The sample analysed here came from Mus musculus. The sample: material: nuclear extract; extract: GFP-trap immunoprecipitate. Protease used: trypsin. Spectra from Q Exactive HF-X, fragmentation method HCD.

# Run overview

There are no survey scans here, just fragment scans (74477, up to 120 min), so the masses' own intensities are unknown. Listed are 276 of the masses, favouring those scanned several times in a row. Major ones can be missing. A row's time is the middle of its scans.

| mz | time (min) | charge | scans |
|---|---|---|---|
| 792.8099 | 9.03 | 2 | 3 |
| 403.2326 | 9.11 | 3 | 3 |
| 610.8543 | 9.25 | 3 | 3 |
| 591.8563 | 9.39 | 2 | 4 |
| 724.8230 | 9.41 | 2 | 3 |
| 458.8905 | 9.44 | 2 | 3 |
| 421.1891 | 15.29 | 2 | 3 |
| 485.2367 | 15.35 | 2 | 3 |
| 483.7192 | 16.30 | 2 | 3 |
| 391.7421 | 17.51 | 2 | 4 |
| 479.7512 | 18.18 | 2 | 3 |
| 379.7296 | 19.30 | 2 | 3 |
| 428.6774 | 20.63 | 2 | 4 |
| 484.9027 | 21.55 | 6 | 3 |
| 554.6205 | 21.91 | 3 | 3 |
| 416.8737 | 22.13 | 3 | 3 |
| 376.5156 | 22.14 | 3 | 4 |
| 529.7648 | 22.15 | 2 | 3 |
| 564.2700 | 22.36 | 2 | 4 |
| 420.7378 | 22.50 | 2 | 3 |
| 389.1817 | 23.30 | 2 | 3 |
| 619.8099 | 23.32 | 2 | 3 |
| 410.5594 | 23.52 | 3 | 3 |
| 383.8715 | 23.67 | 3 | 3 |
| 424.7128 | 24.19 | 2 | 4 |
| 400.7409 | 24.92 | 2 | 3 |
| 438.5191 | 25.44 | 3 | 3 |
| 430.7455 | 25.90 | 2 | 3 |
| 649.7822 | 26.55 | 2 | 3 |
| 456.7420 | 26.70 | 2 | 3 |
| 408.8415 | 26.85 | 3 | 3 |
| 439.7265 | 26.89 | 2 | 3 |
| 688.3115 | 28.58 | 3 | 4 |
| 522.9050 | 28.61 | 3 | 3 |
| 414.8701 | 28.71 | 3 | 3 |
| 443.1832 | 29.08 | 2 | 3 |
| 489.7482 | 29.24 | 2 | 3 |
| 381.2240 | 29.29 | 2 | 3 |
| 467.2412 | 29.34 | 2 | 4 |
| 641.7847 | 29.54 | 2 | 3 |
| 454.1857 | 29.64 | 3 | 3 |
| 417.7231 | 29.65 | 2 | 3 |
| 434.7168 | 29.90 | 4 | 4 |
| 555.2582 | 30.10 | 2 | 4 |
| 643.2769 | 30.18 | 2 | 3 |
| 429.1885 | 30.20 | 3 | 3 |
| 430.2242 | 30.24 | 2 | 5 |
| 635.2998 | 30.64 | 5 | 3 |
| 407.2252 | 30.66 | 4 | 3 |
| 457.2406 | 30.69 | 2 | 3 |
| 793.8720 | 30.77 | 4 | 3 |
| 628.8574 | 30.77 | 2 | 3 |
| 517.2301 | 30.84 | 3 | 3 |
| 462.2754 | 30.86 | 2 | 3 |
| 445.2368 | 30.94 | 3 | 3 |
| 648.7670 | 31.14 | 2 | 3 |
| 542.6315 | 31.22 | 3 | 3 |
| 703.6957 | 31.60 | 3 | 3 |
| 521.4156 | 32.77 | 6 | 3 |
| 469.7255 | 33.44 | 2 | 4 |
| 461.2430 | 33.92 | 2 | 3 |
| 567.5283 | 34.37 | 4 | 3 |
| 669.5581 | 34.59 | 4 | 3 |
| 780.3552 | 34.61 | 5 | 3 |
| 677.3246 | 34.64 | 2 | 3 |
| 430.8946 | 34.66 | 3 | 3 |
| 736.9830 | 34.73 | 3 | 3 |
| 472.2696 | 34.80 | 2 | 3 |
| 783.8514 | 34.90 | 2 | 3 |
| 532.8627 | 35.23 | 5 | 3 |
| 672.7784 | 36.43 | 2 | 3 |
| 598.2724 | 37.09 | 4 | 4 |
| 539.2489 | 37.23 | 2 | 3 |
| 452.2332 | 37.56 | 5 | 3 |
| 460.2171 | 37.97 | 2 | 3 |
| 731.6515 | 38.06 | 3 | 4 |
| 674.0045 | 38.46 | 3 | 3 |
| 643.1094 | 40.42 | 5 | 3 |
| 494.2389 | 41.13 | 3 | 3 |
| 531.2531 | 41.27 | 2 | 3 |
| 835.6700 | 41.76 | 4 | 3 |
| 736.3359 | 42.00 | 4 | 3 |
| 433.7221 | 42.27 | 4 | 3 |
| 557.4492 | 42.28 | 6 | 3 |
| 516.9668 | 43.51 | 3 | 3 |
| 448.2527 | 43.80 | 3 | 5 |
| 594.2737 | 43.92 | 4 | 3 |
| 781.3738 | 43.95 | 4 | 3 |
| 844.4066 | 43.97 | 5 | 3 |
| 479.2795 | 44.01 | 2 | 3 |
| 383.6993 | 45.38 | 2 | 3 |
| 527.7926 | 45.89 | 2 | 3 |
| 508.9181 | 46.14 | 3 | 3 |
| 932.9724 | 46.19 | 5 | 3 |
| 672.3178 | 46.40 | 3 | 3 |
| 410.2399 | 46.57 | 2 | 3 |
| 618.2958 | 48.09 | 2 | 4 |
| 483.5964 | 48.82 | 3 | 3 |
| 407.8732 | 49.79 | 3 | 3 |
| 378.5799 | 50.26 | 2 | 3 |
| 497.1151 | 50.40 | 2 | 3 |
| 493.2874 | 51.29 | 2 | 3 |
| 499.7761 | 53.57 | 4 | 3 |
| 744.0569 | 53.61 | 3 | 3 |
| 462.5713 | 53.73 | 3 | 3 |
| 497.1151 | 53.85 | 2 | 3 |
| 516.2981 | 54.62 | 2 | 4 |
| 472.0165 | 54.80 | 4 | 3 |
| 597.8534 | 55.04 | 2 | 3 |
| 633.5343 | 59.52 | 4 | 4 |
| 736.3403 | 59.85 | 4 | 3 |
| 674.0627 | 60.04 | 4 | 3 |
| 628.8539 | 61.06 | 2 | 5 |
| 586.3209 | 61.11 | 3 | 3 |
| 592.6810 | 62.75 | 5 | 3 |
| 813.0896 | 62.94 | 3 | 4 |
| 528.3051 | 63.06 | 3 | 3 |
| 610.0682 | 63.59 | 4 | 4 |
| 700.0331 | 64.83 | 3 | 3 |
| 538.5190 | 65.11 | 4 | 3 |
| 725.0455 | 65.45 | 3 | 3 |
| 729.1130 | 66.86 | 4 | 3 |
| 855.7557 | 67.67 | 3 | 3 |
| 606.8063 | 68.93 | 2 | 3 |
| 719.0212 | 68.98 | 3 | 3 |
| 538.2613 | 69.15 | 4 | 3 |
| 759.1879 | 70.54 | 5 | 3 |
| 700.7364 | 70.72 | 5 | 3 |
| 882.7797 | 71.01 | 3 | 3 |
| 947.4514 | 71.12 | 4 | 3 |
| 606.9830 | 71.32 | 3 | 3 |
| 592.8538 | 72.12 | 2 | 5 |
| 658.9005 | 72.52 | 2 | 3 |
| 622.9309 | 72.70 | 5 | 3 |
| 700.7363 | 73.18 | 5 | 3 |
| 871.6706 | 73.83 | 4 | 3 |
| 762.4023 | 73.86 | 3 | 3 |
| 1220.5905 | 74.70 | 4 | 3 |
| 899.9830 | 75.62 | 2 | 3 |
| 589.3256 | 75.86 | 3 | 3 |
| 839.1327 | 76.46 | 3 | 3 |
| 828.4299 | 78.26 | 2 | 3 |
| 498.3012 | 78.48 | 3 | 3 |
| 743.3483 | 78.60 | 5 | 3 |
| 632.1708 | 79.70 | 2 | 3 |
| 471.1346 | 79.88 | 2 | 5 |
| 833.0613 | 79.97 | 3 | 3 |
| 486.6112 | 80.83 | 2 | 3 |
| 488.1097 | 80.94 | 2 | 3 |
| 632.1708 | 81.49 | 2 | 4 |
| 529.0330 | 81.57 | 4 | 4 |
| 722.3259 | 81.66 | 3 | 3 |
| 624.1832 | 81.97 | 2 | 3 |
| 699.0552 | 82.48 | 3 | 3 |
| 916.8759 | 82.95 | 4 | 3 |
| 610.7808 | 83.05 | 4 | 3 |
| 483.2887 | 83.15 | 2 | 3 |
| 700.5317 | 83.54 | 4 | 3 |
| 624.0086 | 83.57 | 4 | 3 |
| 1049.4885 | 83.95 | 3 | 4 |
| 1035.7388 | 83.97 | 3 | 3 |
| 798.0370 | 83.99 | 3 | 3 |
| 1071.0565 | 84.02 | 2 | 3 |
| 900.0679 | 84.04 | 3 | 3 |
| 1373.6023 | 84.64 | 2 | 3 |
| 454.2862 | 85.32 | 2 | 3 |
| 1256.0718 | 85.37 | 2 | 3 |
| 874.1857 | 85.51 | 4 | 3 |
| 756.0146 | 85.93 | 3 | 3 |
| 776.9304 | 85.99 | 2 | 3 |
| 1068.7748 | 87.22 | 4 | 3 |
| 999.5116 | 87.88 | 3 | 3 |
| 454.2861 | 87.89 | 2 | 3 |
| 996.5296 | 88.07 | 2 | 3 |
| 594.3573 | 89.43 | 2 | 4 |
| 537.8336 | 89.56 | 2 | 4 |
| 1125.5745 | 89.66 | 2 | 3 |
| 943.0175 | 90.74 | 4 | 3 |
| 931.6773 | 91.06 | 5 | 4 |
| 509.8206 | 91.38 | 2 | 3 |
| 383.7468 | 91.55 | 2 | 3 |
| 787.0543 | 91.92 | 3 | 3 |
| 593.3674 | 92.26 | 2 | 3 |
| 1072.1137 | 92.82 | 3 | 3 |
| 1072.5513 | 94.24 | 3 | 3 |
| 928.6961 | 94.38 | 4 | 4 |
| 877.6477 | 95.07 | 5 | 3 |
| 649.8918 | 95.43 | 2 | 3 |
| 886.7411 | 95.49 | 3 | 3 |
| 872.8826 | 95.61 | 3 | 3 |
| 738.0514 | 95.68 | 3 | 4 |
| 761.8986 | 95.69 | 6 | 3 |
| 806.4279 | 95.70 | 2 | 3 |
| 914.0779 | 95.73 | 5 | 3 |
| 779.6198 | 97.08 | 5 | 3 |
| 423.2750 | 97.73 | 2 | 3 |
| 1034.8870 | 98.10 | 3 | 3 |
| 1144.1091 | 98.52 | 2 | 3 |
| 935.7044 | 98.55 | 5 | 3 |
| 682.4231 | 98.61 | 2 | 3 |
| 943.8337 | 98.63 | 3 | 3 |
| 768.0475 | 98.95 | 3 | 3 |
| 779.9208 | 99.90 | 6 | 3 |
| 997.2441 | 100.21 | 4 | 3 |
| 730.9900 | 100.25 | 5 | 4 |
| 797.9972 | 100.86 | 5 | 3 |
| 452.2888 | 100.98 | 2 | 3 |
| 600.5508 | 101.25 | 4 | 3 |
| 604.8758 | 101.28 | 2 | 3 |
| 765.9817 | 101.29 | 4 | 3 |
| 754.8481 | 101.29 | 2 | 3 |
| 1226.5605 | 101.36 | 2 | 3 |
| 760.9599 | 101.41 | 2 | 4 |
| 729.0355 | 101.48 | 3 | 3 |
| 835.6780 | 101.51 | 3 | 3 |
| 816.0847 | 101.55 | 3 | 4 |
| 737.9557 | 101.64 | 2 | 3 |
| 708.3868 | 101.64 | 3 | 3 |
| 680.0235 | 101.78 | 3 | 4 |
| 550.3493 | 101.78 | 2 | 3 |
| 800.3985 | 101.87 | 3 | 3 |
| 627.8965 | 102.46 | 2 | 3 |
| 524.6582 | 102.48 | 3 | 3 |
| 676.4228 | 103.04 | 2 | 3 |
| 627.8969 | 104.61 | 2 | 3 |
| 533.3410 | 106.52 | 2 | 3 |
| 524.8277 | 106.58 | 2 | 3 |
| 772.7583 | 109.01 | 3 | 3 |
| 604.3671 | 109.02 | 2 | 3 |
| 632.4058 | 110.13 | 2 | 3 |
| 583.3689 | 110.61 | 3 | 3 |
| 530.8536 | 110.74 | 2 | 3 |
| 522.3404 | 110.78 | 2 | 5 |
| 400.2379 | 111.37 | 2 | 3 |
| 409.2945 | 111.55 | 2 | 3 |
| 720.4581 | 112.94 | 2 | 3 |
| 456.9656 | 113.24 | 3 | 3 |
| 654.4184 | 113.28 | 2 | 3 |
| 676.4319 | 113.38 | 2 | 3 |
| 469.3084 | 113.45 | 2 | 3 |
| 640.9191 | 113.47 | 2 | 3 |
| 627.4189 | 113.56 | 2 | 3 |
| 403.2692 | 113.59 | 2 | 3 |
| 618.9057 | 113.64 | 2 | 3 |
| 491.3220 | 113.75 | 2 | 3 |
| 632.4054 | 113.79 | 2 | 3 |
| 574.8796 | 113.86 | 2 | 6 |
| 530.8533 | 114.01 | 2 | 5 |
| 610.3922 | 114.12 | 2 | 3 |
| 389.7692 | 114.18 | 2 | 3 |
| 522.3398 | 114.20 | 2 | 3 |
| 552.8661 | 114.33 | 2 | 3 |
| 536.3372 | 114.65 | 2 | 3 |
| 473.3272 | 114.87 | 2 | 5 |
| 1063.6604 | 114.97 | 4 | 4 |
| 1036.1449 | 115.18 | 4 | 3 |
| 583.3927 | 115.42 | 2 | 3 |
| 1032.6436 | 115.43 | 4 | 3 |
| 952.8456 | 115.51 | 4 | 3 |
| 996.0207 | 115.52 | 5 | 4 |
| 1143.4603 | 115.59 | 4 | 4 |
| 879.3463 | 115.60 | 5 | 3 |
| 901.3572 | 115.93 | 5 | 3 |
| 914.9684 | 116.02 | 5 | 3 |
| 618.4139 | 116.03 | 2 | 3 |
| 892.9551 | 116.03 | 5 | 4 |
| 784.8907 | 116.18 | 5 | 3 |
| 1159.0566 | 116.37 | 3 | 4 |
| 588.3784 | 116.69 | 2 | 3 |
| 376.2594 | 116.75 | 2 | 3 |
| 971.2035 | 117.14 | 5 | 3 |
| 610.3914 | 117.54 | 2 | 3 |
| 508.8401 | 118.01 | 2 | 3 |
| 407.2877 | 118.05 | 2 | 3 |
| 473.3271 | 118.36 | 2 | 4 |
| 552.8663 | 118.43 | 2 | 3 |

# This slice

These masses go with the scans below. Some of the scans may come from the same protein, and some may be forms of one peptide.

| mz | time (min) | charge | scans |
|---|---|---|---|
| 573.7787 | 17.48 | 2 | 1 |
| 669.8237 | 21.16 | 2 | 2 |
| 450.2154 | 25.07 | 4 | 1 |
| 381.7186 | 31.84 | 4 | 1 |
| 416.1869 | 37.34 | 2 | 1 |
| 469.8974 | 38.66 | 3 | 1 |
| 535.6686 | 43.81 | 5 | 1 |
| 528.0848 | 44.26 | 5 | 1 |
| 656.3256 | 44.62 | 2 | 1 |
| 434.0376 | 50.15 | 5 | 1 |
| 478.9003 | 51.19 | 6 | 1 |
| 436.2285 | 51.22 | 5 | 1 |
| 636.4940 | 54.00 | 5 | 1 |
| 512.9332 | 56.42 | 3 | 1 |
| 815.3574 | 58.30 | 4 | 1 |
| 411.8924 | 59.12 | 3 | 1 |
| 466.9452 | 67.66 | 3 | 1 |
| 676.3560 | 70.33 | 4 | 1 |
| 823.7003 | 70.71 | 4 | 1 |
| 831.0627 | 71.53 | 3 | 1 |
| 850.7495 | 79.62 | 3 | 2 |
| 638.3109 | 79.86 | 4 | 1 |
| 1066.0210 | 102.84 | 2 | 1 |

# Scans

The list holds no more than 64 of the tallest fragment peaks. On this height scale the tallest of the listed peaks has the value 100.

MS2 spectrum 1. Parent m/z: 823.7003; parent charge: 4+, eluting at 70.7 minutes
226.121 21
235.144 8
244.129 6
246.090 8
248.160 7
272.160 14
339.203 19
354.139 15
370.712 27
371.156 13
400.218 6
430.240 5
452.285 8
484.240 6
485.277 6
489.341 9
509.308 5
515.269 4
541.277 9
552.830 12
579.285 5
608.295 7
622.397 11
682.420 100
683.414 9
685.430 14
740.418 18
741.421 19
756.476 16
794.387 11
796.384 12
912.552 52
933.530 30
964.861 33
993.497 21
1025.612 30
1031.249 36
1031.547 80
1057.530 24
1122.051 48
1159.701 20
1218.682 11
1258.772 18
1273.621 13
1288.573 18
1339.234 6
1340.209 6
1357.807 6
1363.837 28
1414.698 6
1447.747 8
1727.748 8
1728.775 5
Annotation:
y2+ 248.160
b3+ 272.160
b4+ 400.218
y4+ 489.341
y6-H2O+ 685.430
y8+ 933.530
y25+++ 964.861
y10+ 1159.701
y21++ 1218.682
y11+ 1258.772
y23++ 1339.234
y12+ 1357.807
Top candidate: TVAQSQQLETSSQRDFKVVLLTEVDKLTK - 0.90
Source protein: Replication factor C subunit 3 (Rfc3, Q8R323)

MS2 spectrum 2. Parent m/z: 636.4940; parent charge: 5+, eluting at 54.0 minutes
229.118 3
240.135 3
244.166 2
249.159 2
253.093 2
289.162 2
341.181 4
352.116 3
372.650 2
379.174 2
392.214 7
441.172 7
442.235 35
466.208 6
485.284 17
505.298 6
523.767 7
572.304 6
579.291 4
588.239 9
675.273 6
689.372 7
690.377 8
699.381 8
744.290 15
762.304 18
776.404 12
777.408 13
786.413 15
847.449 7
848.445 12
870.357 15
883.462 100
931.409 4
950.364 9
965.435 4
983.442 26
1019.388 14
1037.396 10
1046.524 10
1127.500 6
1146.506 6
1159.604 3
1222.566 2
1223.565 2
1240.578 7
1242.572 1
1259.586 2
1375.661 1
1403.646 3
Annotation:
internal-ID 229.118
internal-DH 253.093
b7-H2O++ 372.650
internal-PSGH 379.174
y4+ 392.214
b4+ 441.172
y9++ 442.235
y5+ 505.298
y10++ 523.767
internal-PSGHLS 579.291
b5+ 588.239
b6+ 675.273
y7+ 699.381
b7-H2O+ 744.290
b7+ 762.304
y8+ 786.413
y9+ 883.462
b9+ 950.364
b10-H2O+ 1019.388
b10+ 1037.396
y10+ 1046.524
y11+ 1159.604
Top candidate: TSDHFSSMGSIDSLDHSSQLYPSGHLSSAK - 0.90
Source protein: Protein Shroom2 (Shroom2, A2ALU4)

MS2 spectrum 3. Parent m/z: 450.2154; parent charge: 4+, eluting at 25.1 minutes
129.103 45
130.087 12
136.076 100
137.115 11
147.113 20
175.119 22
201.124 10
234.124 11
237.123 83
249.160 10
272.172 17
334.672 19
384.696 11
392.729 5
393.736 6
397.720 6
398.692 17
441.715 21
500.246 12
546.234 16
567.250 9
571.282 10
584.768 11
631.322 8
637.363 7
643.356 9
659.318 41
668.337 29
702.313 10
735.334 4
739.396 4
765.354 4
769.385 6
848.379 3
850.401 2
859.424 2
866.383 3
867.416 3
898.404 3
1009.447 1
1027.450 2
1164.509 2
Annotation:
y1-H2O+ 129.103
y1-NH3+ 130.087
immonium Y 136.076
y1+ 147.113
a2+ 237.123
y6++ 334.672
y4+ 500.246
y5+ 571.282
y6+ 668.337
y12-NH3++ 702.313
y7+ 769.385
Top candidate: TYLQQHEETPASHEK - 0.99
Source protein: Protein Shroom2 (Shroom2, A2ALU4)

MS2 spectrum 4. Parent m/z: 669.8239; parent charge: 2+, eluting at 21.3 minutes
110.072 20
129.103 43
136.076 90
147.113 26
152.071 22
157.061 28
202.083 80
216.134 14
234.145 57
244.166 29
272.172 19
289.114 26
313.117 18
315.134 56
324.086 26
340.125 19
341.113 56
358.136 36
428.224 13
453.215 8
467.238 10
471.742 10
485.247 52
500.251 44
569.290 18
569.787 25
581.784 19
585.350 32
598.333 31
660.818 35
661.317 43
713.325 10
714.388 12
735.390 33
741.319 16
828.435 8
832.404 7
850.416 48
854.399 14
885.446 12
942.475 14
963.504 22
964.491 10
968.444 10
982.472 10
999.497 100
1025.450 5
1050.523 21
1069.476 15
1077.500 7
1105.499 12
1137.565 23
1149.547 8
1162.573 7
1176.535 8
Annotation:
immonium H 110.072
y1-H2O+ 129.103
y1+ 147.113
b2+ 202.083
y2-H2O+ 216.134
y2+ 234.145
b3+ 289.114
b4-H2O+ 358.136
y4+ 428.224
y5-H2O+ 467.238
y5+ 485.247
y11++ 569.290
y6+ 598.333
prec-H2O++ 660.818
prec-NH3++ 661.317
a7+ 713.325
y7+ 735.390
b7+ 741.319
y8-H2O+ 832.404
y8+ 850.416
b8+ 854.399
y9+ 963.504
b10+ 968.444
y10+ 1050.523
b11+ 1105.499
y11+ 1137.565
Top candidate: SNSSIDHLGGHSK - 0.99
Source protein: Protein Shroom2 (Shroom2, A2ALU4)

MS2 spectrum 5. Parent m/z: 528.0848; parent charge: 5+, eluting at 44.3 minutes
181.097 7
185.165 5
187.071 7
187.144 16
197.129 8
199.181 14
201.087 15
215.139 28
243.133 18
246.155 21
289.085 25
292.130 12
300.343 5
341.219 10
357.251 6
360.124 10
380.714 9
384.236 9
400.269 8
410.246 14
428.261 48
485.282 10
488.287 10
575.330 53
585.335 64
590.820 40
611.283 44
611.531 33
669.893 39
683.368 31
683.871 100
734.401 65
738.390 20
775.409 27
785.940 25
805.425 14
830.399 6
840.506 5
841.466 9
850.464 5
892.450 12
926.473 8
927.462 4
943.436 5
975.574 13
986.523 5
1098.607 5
Annotation:
y2+ 246.155
a4+ 400.269
b4-H2O+ 410.246
b4+ 428.261
y4+ 488.287
b5+ 575.330
y5+ 585.335
b7+ 775.409
y13++ 785.940
Top candidate: RLGTFAEYQASWKEQKKPLEAR - 0.90
Source protein: Protein Shroom2 (Shroom2, A2ALU4)

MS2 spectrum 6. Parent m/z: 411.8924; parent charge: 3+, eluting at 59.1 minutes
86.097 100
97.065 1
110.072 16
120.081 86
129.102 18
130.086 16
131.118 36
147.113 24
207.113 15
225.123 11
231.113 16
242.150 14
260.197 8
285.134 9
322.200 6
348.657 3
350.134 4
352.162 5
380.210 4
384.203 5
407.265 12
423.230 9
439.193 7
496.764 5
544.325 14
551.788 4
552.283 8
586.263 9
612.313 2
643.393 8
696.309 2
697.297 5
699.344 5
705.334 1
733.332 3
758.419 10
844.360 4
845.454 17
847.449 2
Annotation:
immonium L/I 86.097
immonium H 110.072
immonium F 120.081
y1-H2O+ 129.102
y1-NH3+ 130.086
y1+ 147.113
b2-NH3+ 225.123
b2+ 242.150
y2+ 260.197
internal-HF 285.134
y5++ 322.200
internal-FSD 350.134
internal-DVH 352.162
internal-VHF 384.203
y3+ 407.265
y7++ 423.230
internal-SDVH 439.193
y8++ 496.764
y4+ 544.325
y9-H2O++ 551.788
y9-NH3++ 552.283
y5+ 643.393
y6+ 758.419
y7+ 845.454
Top candidate: LQFSDVHFLK - 0.99
Source protein: Protein Shroom2 (Shroom2, A2ALU4)

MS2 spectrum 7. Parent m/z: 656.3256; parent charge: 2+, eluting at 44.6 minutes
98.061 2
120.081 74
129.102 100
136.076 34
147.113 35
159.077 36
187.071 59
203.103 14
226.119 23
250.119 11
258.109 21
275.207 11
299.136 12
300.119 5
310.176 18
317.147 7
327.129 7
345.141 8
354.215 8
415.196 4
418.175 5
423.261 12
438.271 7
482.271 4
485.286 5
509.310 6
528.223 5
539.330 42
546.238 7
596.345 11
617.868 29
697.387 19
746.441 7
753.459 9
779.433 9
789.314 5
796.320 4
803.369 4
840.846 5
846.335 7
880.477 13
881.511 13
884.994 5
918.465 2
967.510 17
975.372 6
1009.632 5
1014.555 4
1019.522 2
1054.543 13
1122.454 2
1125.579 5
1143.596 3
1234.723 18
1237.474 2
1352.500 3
Annotation:
y1-H2O+ 129.102
immonium Y 136.076
y1+ 147.113
a2+ 159.077
b2+ 187.071
b3+ 258.109
y2+ 310.176
a4+ 317.147
b4-H2O+ 327.129
b4+ 345.141
y3+ 423.261
y6+ 779.433
y7+ 880.477
y8+ 967.510
y9+ 1054.543
y10+ 1125.579
Top candidate: ADASSTENILYK - 0.99
Source protein: Protein Shroom2 (Shroom2, A2ALU4)

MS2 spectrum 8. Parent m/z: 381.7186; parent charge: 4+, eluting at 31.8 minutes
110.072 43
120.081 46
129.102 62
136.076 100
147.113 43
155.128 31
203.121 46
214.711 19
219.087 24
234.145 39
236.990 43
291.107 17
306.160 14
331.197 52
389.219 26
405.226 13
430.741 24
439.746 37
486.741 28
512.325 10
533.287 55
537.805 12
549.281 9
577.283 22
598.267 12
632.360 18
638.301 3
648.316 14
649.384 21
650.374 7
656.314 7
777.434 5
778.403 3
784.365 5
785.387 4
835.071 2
Annotation:
immonium H 110.072
y1-H2O+ 129.102
y1+ 147.113
y2+ 234.145
y3+ 331.197
b6++ 389.219
b7-H2O++ 430.741
b7++ 439.746
b4+ 512.325
y5+ 533.287
b9-H2O++ 537.805
b5-NH3+ 632.360
b5+ 649.384
b6+ 777.434
Top candidate: LRIEHQTITTPSK - 0.99
Source protein: Replication factor C subunit 3 (Rfc3, Q8R323)

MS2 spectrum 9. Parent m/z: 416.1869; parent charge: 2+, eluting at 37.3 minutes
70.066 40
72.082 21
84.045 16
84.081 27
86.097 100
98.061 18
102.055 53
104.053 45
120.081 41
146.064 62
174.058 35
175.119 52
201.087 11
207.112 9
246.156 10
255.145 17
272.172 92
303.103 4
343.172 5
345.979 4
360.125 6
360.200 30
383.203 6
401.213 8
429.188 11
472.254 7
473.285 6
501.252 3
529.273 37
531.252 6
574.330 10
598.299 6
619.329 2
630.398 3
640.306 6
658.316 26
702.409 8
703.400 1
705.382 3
Annotation:
immonium P 70.066
immonium E-H2O 84.045
immonium E 102.055
immonium M 104.053
a1+ 146.064
b1+ 174.058
y1+ 175.119
internal-AE 201.087
y2-NH3+ 255.145
y2+ 272.172
b2+ 303.103
b3+ 360.125
y3-H2O+ 383.203
y3+ 401.213
y4+ 472.254
y5+ 529.273
y6-H2O+ 640.306
y6+ 658.316
Top candidate: (ac)-MEGAEPR - 0.99
Source protein: Protein Shroom2 (Shroom2, A2ALU4)
Further peaks fit a co-eluting peptide: YQHLMTINAR, 3+, precursor 416.22. Ions: y2+ 246.156, y3+ 360.200, b3+ 429.188, y4+ 473.285, y5+ 574.330

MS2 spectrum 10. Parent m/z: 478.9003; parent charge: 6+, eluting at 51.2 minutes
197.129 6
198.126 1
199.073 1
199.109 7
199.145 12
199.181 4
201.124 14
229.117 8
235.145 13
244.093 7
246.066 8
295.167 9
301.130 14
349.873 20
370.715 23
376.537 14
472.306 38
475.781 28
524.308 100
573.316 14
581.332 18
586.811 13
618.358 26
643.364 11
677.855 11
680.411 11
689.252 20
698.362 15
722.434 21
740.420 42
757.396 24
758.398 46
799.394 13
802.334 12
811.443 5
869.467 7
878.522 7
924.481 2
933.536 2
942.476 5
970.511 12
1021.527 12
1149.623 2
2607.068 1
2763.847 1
Annotation:
b2+ 301.130
y10++ 677.855
b6+ 689.252
y12++ 799.394
b7+ 802.334
y7-H2O+ 924.481
y7+ 942.476
Top candidate: YHSADDILDAGLDQQQRPQYIHER - 0.90
Source protein: Protein Shroom2 (Shroom2, A2ALU4)

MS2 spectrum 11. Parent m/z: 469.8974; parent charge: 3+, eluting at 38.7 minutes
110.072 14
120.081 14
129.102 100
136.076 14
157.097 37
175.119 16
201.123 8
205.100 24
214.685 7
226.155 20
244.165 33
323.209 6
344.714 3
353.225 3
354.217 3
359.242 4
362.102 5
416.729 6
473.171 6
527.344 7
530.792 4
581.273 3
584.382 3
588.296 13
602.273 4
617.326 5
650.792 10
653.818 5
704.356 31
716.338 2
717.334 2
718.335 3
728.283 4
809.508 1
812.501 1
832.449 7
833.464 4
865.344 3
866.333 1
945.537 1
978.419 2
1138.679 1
Annotation:
y1+ 175.119
a2+ 205.100
y3+ 359.242
internal-MDD 362.102
y7++ 416.729
y9++ 530.792
y10++ 588.296
y5+ 617.326
y11++ 653.818
y6+ 704.356
y7+ 832.449
y8+ 945.537
Top candidate: TMDDLKSEELAR - 0.99
Source protein: Protein Shroom2 (Shroom2, A2ALU4)

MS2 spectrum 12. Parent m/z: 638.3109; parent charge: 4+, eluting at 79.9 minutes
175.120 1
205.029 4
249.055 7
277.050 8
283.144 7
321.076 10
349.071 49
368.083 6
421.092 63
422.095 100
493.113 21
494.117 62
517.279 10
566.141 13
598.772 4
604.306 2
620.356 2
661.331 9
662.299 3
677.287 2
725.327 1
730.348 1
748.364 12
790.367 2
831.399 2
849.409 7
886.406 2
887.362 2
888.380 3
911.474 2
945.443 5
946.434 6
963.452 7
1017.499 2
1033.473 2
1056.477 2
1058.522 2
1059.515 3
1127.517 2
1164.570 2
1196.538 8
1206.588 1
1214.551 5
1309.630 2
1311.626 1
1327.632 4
Annotation:
a2+ 283.144
y4+ 517.279
b11-H2O++ 598.772
y5+ 604.306
y6+ 661.331
b5+ 662.299
y7-H2O+ 730.348
y7+ 748.364
y8-H2O+ 831.399
y8+ 849.409
b7+ 888.380
y9-NH3+ 946.434
y9+ 963.452
b9+ 1056.477
y10-H2O+ 1058.522
y10-NH3+ 1059.515
b10+ 1127.517
b11-H2O+ 1196.538
y11-NH3+ 1206.588
b11+ 1214.551
b12-H2O+ 1309.630
b12+ 1327.632
Top candidate: YFDVHPEPAASLFLNTSGSPSWK - 0.99
Source protein: Protein Shroom2 (Shroom2, A2ALU4)

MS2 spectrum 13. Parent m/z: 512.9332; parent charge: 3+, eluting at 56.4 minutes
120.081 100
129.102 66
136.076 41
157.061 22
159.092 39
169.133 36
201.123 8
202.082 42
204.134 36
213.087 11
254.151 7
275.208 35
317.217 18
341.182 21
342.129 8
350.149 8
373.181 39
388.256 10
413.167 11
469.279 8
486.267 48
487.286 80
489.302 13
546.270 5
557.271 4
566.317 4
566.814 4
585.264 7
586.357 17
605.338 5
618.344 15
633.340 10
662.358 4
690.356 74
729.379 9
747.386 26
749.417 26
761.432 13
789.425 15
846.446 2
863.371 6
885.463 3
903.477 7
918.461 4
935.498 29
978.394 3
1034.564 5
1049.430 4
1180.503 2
Annotation:
immonium F 120.081
y1-H2O+ 129.102
immonium Y 136.076
immonium W 159.092
b2+ 202.082
internal-PD 213.087
internal-GPV 254.151
y2+ 275.208
internal-PDK 341.182
internal-WY 350.149
y4-H2O+ 469.279
y4+ 487.286
internal-PVWY 546.270
y9++ 566.317
y9++ 13C 566.814
b6-NH3+ 585.264
y5+ 586.357
y6+ 749.417
y7-NH3+ 918.461
y7+ 935.498
y8+ 1034.564
Top candidate: SNFGPVWYVPDKK - 0.99
Source protein: Protein Shroom2 (Shroom2, A2ALU4)

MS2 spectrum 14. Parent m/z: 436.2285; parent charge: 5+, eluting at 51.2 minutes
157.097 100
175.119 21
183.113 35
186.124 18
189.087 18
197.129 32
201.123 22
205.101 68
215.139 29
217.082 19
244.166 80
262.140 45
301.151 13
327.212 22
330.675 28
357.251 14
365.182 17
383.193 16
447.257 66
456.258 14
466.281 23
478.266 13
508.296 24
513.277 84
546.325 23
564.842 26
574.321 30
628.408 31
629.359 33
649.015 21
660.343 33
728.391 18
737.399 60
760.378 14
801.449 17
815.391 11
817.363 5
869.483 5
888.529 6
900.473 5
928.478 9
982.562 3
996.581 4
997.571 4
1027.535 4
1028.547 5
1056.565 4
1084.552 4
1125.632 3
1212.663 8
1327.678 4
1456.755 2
Annotation:
a2+ 205.101
y2+ 262.140
internal-GKD 301.151
y4+ 447.257
y9++ 508.296
y5+ 546.325
y10++ 564.842
y11++ 629.359
y17+++ 649.015
y13-H2O++ 728.391
y13++ 737.399
y14++ 801.449
y9-H2O+ 997.571
y13-NH3+ 1456.755
Top candidate: TMDDLKSEELAREIVGKDK - 0.99
Source protein: Protein Shroom2 (Shroom2, A2ALU4)

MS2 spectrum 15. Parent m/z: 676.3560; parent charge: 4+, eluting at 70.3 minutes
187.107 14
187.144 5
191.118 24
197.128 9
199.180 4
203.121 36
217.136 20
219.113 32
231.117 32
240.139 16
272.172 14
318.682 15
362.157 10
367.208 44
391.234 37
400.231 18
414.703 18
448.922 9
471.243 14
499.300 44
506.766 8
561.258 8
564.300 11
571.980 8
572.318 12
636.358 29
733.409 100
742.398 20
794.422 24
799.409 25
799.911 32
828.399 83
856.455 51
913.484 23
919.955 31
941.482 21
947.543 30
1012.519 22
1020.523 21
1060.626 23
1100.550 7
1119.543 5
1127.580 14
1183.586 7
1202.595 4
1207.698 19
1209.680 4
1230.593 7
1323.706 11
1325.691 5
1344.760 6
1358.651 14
Annotation:
b5++ 240.139
y2+ 272.172
y5++ 318.682
y6++ 367.208
y3+ 400.231
b8++ 414.703
y11+++ 448.922
b9++ 471.243
y4+ 499.300
b10++ 506.766
y14+++ 564.300
y5+ 636.358
y6+ 733.409
b8+ 828.399
a9+ 913.484
b17-H2O++ 919.955
b9+ 941.482
y8+ 947.543
b10+ 1012.519
y9+ 1060.626
a12+ 1202.595
y10+ 1207.698
b12+ 1230.593
y11+ 1344.760
b13+ 1358.651
Top candidate: ARGPPFSDLASMQHFITLPHVQPR - 0.99
Source protein: Protein Shroom2 (Shroom2, A2ALU4)

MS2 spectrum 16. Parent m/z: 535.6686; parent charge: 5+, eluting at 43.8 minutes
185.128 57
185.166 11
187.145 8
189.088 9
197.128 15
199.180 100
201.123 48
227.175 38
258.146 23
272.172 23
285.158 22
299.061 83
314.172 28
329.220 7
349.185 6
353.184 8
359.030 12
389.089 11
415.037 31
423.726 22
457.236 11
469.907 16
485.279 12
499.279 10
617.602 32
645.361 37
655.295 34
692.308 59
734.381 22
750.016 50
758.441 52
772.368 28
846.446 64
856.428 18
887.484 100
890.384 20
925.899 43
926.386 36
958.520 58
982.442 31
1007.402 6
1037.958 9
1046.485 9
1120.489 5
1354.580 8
Annotation:
a2+ 199.180
b2+ 227.175
internal-SLG 258.146
internal-GVQ 285.158
y3+ 349.185
y16+++ 617.602
y17+++ 655.295
y20+++ 750.016
y7+ 772.368
y15++ 890.384
y16++ 925.899
y17++ 982.442
y18-NH3++ 1037.958
y18++ 1046.485
Top candidate: LLSLGVQLAEDDRHSHMTQGHSSR - 0.90
Source protein: Paternally-expressed gene 3 protein (Peg3, Q3URU2)
Further peaks fit a co-eluting peptide: LAELQEQLK, 2+, precursor 536.31. Ions: b2+ 185.128, b3+ 314.172, y5+ 645.361, y6+ 758.441, y7+ 887.484, y8+ 958.520

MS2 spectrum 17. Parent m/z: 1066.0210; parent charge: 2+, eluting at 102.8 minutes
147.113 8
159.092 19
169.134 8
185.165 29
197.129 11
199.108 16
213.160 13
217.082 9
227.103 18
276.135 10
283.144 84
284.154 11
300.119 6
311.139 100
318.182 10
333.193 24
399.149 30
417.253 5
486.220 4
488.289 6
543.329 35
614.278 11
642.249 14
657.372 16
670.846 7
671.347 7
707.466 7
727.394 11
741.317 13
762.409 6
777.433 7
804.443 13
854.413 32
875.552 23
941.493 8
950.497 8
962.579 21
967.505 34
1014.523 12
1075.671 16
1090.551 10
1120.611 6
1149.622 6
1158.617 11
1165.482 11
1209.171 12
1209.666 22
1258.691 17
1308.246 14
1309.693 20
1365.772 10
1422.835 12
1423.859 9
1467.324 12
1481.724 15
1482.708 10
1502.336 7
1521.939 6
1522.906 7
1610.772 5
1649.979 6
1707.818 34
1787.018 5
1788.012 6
Annotation:
y1+ 147.113
immonium W 159.092
internal-PE-CO 199.108
internal-PE 227.103
a2+ 283.144
b2+ 311.139
y2+ 333.193
internal-PEGD 399.149
y4+ 543.329
internal-PEGDGW 642.249
y5+ 657.372
y6+ 804.443
y14++ 854.413
y7+ 967.505
y12+ 1481.724
y13+ 1610.772
y14+ 1707.818
Top candidate: YFIPEGDGWVYFNPLWK - 0.99
Source protein: Oxysterol-binding protein-related protein 10 (Osbpl10, S4R1M9)

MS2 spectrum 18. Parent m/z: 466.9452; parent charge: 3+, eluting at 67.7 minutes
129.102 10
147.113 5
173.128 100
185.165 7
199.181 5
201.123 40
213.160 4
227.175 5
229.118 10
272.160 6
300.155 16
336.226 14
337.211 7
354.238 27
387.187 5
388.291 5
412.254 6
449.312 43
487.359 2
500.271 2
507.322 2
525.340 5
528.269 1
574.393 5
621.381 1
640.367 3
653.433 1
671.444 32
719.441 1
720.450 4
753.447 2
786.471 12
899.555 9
Annotation:
y1-H2O+ 129.102
y1+ 147.113
a2+ 173.128
internal-IL-CO 199.181
b2+ 201.123
internal-IL 227.175
internal-DI 229.118
b3+ 272.160
internal-LAD 300.155
y6++ 336.226
b4+ 387.187
y3+ 388.291
internal-PSVK 412.254
y4+ 487.359
b5+ 500.271
internal-PSVKI 525.340
y5+ 574.393
y6-H2O+ 653.433
y6+ 671.444
y7+ 786.471
y8+ 899.555
Top candidate: SLADILDPSVKIK - 0.99
Source protein: Protein Shroom2 (Shroom2, A2ALU4)

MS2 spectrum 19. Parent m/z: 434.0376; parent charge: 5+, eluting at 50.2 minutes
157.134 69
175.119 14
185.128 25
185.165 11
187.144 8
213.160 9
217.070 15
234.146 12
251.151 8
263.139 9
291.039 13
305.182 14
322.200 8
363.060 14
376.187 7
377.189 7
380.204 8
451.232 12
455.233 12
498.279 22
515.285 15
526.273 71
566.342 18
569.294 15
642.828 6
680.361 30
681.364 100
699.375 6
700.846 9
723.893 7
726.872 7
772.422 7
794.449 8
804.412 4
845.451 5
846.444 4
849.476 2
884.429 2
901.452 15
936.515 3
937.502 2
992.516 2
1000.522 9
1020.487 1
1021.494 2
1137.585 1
Annotation:
y5++ 322.200
a6+ 498.279
y13+++ 515.285
b6+ 526.273
y12++ 723.893
y13++ 772.422
y7+ 845.451
y8+ 992.516
Top candidate: AGRPSGPPGRLQFSDVHFLK - 0.90
Source protein: Protein Shroom2 (Shroom2, A2ALU4)

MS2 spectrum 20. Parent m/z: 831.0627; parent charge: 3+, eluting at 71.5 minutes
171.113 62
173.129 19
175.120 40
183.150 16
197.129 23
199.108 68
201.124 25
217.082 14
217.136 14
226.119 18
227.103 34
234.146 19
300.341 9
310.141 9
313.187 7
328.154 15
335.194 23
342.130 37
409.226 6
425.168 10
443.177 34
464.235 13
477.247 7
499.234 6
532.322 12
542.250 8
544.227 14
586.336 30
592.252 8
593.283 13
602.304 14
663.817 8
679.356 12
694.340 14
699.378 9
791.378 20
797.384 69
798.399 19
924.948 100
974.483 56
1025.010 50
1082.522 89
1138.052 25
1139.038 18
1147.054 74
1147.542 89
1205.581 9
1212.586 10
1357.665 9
Annotation:
a2+ 171.113
internal-TV-CO 173.129
b2+ 199.108
internal-TV 201.124
internal-DT 217.082
internal-PE 227.103
y2+ 234.146
b3-H2O+ 310.141
b3+ 328.154
y3+ 335.194
internal-PED 342.130
b4-H2O+ 425.168
b4+ 443.177
y4+ 464.235
internal-PEDTV 542.250
b5+ 544.227
y5+ 593.283
y10++ 679.356
y20+++ 797.384
y15++ 924.948
y16++ 974.483
y17++ 1025.010
y18++ 1082.522
y19-H2O++ 1138.052
y19++ 1147.054
Top candidate: TPEDTVGTFADRWKFFEETSK - 0.99
Source protein: Protein Shroom2 (Shroom2, A2ALU4)

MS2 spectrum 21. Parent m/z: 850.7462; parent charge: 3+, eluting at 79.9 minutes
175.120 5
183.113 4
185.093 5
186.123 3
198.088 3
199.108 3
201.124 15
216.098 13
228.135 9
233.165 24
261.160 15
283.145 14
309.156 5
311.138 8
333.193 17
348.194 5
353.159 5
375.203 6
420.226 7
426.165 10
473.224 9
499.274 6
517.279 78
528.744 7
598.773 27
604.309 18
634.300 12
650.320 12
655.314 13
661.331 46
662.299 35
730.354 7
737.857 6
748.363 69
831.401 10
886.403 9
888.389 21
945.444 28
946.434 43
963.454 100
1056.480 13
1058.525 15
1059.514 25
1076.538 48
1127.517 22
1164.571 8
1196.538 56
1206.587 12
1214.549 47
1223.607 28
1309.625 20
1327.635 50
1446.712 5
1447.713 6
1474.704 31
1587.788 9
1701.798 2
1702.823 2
Same neutral mass as scan 12, in a different charge state and at about the same time. Recurring here: that scan's b10+, b11+, b12+, y4+, y5+, y6+, y7+ and y9+.
Annotation:
internal-SL-H2O 183.113
internal-SP 185.093
internal-NT-H2O 198.088
internal-SL 201.124
internal-NT 216.098
internal-LN 228.135
internal-LF-CO 233.165
internal-LF 261.160
a2+ 283.145
b2+ 311.138
y2+ 333.193
internal-SLF 348.194
internal-FLN 375.203
y3+ 420.226
b3+ 426.165
y9-H2O++ 473.224
y4+ 517.279
b9++ 528.744
b11-H2O++ 598.773
y5+ 604.309
a5+ 634.300
b12-H2O++ 655.314
y6+ 661.331
b5+ 662.299
y7-H2O+ 730.354
b13++ 737.857
y7+ 748.363
y8-H2O+ 831.401
b7+ 888.389
y9-NH3+ 946.434
y9+ 963.454
b9+ 1056.480
y10-H2O+ 1058.525
y10-NH3+ 1059.514
y10+ 1076.538
b10+ 1127.517
b11-H2O+ 1196.538
y11-NH3+ 1206.587
b11+ 1214.549
y11+ 1223.607
b12-H2O+ 1309.625
b12+ 1327.635
a13+ 1446.712
a13+ 13C 1447.713
b13+ 1474.704
b14+ 1587.788
Top candidate: YFDVHPEPAASLFLNTSGSPSWK - 0.99
Source protein: Protein Shroom2 (Shroom2, A2ALU4)

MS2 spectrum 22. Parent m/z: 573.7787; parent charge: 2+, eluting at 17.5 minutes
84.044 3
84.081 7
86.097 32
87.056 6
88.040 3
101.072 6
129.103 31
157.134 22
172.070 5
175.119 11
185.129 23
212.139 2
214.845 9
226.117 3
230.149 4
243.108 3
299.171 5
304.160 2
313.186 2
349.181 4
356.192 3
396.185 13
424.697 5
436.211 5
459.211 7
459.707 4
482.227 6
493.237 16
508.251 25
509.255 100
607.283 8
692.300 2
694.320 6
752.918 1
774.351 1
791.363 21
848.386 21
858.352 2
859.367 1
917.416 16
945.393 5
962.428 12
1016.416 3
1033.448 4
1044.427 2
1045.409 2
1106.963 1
Annotation:
immonium L/I 86.097
immonium N 87.056
a2+ 157.134
internal-NG 172.070
y1+ 175.119
b2+ 185.129
internal-ANG 243.108
b3+ 299.171
y3+ 349.181
b4+ 356.192
y8++ 396.185
y9++ 424.697
y4+ 436.211
y5+ 493.237
y6+ 607.283
y8+ 791.363
y9+ 848.386
y10-NH3+ 945.393
y10+ 962.428
Top candidate: LANGPSNGSSSR - 0.99
Source protein: Pre-mRNA-splicing regulator WTAP (Wtap, Q9ER69)

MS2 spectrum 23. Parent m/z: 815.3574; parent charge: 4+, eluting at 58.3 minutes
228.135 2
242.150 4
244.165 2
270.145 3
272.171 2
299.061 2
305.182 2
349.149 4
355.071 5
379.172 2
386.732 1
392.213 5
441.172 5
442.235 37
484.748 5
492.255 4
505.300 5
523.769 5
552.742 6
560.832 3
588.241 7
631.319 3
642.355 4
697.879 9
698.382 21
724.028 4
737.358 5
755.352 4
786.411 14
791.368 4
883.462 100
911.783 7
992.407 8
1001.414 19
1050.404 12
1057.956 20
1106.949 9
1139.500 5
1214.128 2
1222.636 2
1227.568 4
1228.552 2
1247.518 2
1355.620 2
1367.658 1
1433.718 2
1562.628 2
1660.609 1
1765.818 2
Annotation:
internal-QL 242.150
y3+ 305.182
internal-PSGH 379.172
y4+ 392.213
b4+ 441.172
y9++ 442.235
internal-PSGHL 492.255
y5+ 505.300
y10++ 523.769
b5+ 588.241
y6+ 642.355
y8+ 786.411
y9+ 883.462
b19-H3PO4++ 1001.414
b19++ 1050.404
b20-H3PO4++ 1057.956
b20++ 1106.949
b21-H3PO4++ 1139.500
b15-H3PO4+ 1562.628
b15+ 1660.609
Top candidate: TSDHFSS(ph)MGSIDSLDHSSQLYPSGHLSSAK - 0.25; TSDHFSSMGS(ph)IDSLDHSSQLYPSGHLSSAK - 0.25; TSDHFS(ph)SMGSIDSLDHSSQLYPSGHLSSAK - 0.20; TSDHFSSMGSIDS(ph)LDHSSQLYPSGHLSSAK - 0.10; something else - 0.20
Too few site-determining ions to place the modification firmly.
Source protein: Protein Shroom2 (Shroom2, A2ALU4), if the peptide is right

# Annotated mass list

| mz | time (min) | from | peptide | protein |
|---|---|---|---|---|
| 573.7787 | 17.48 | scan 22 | LANGPSNGSSSR | Wtap |
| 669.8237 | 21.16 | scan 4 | SNSSIDHLGGHSK | Shroom2 |
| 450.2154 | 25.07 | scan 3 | TYLQQHEETPASHEK | Shroom2 |
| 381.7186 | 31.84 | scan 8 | LRIEHQTITTPSK | Rfc3 |
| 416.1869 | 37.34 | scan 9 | (ac)-MEGAEPR | Shroom2 |
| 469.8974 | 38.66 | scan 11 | TMDDLKSEELAR | Shroom2 |
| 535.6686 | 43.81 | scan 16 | LLSLGVQLAEDDRHSHMTQGHSSR | Peg3 |
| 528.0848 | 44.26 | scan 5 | RLGTFAEYQASWKEQKKPLEAR | Shroom2 |
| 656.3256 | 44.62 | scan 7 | ADASSTENILYK | Shroom2 |
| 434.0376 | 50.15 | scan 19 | AGRPSGPPGRLQFSDVHFLK | Shroom2 |
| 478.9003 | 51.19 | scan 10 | YHSADDILDAGLDQQQRPQYIHER | Shroom2 |
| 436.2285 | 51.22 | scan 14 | TMDDLKSEELAREIVGKDK | Shroom2 |
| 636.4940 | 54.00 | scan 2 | TSDHFSSMGSIDSLDHSSQLYPSGHLSSAK | Shroom2 |
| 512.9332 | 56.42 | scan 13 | SNFGPVWYVPDKK | Shroom2 |
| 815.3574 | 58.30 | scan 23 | TSDHFSS(ph)MGSIDSLDHSSQLYPSGHLSSAK (only a guess) | Shroom2, if the peptide is right |
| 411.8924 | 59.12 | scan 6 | LQFSDVHFLK | Shroom2 |
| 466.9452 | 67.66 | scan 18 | SLADILDPSVKIK | Shroom2 |
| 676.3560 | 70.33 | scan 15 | ARGPPFSDLASMQHFITLPHVQPR | Shroom2 |
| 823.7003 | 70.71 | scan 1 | TVAQSQQLETSSQRDFKVVLLTEVDKLTK | Rfc3 |
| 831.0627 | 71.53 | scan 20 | TPEDTVGTFADRWKFFEETSK | Shroom2 |
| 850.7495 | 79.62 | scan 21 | YFDVHPEPAASLFLNTSGSPSWK | Shroom2 |
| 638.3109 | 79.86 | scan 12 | YFDVHPEPAASLFLNTSGSPSWK | Shroom2 |
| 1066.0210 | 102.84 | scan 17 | YFIPEGDGWVYFNPLWK | Osbpl10 |

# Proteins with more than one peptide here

- Scans 1 and 8: 2 peptides of Replication factor C subunit 3 (Rfc3, Q8R323). These scans cover residues 67-79 and 114-142 of its 356 residues.
- Scans 2, 3, 4, 5, 6, 7, 9, 10, 11, 12, 13, 14, 15, 18, 19, 20 and 21: 16 peptides of Protein Shroom2 (Shroom2, A2ALU4). These scans cover residues 1-7, 122-144, 168-210, 232-243, 302-314, 341-364, 409-428, 539-553, 820-840, 907-928, 933-956 and 1178-1209 of its 1481 residues. Scan 23 may belong here too.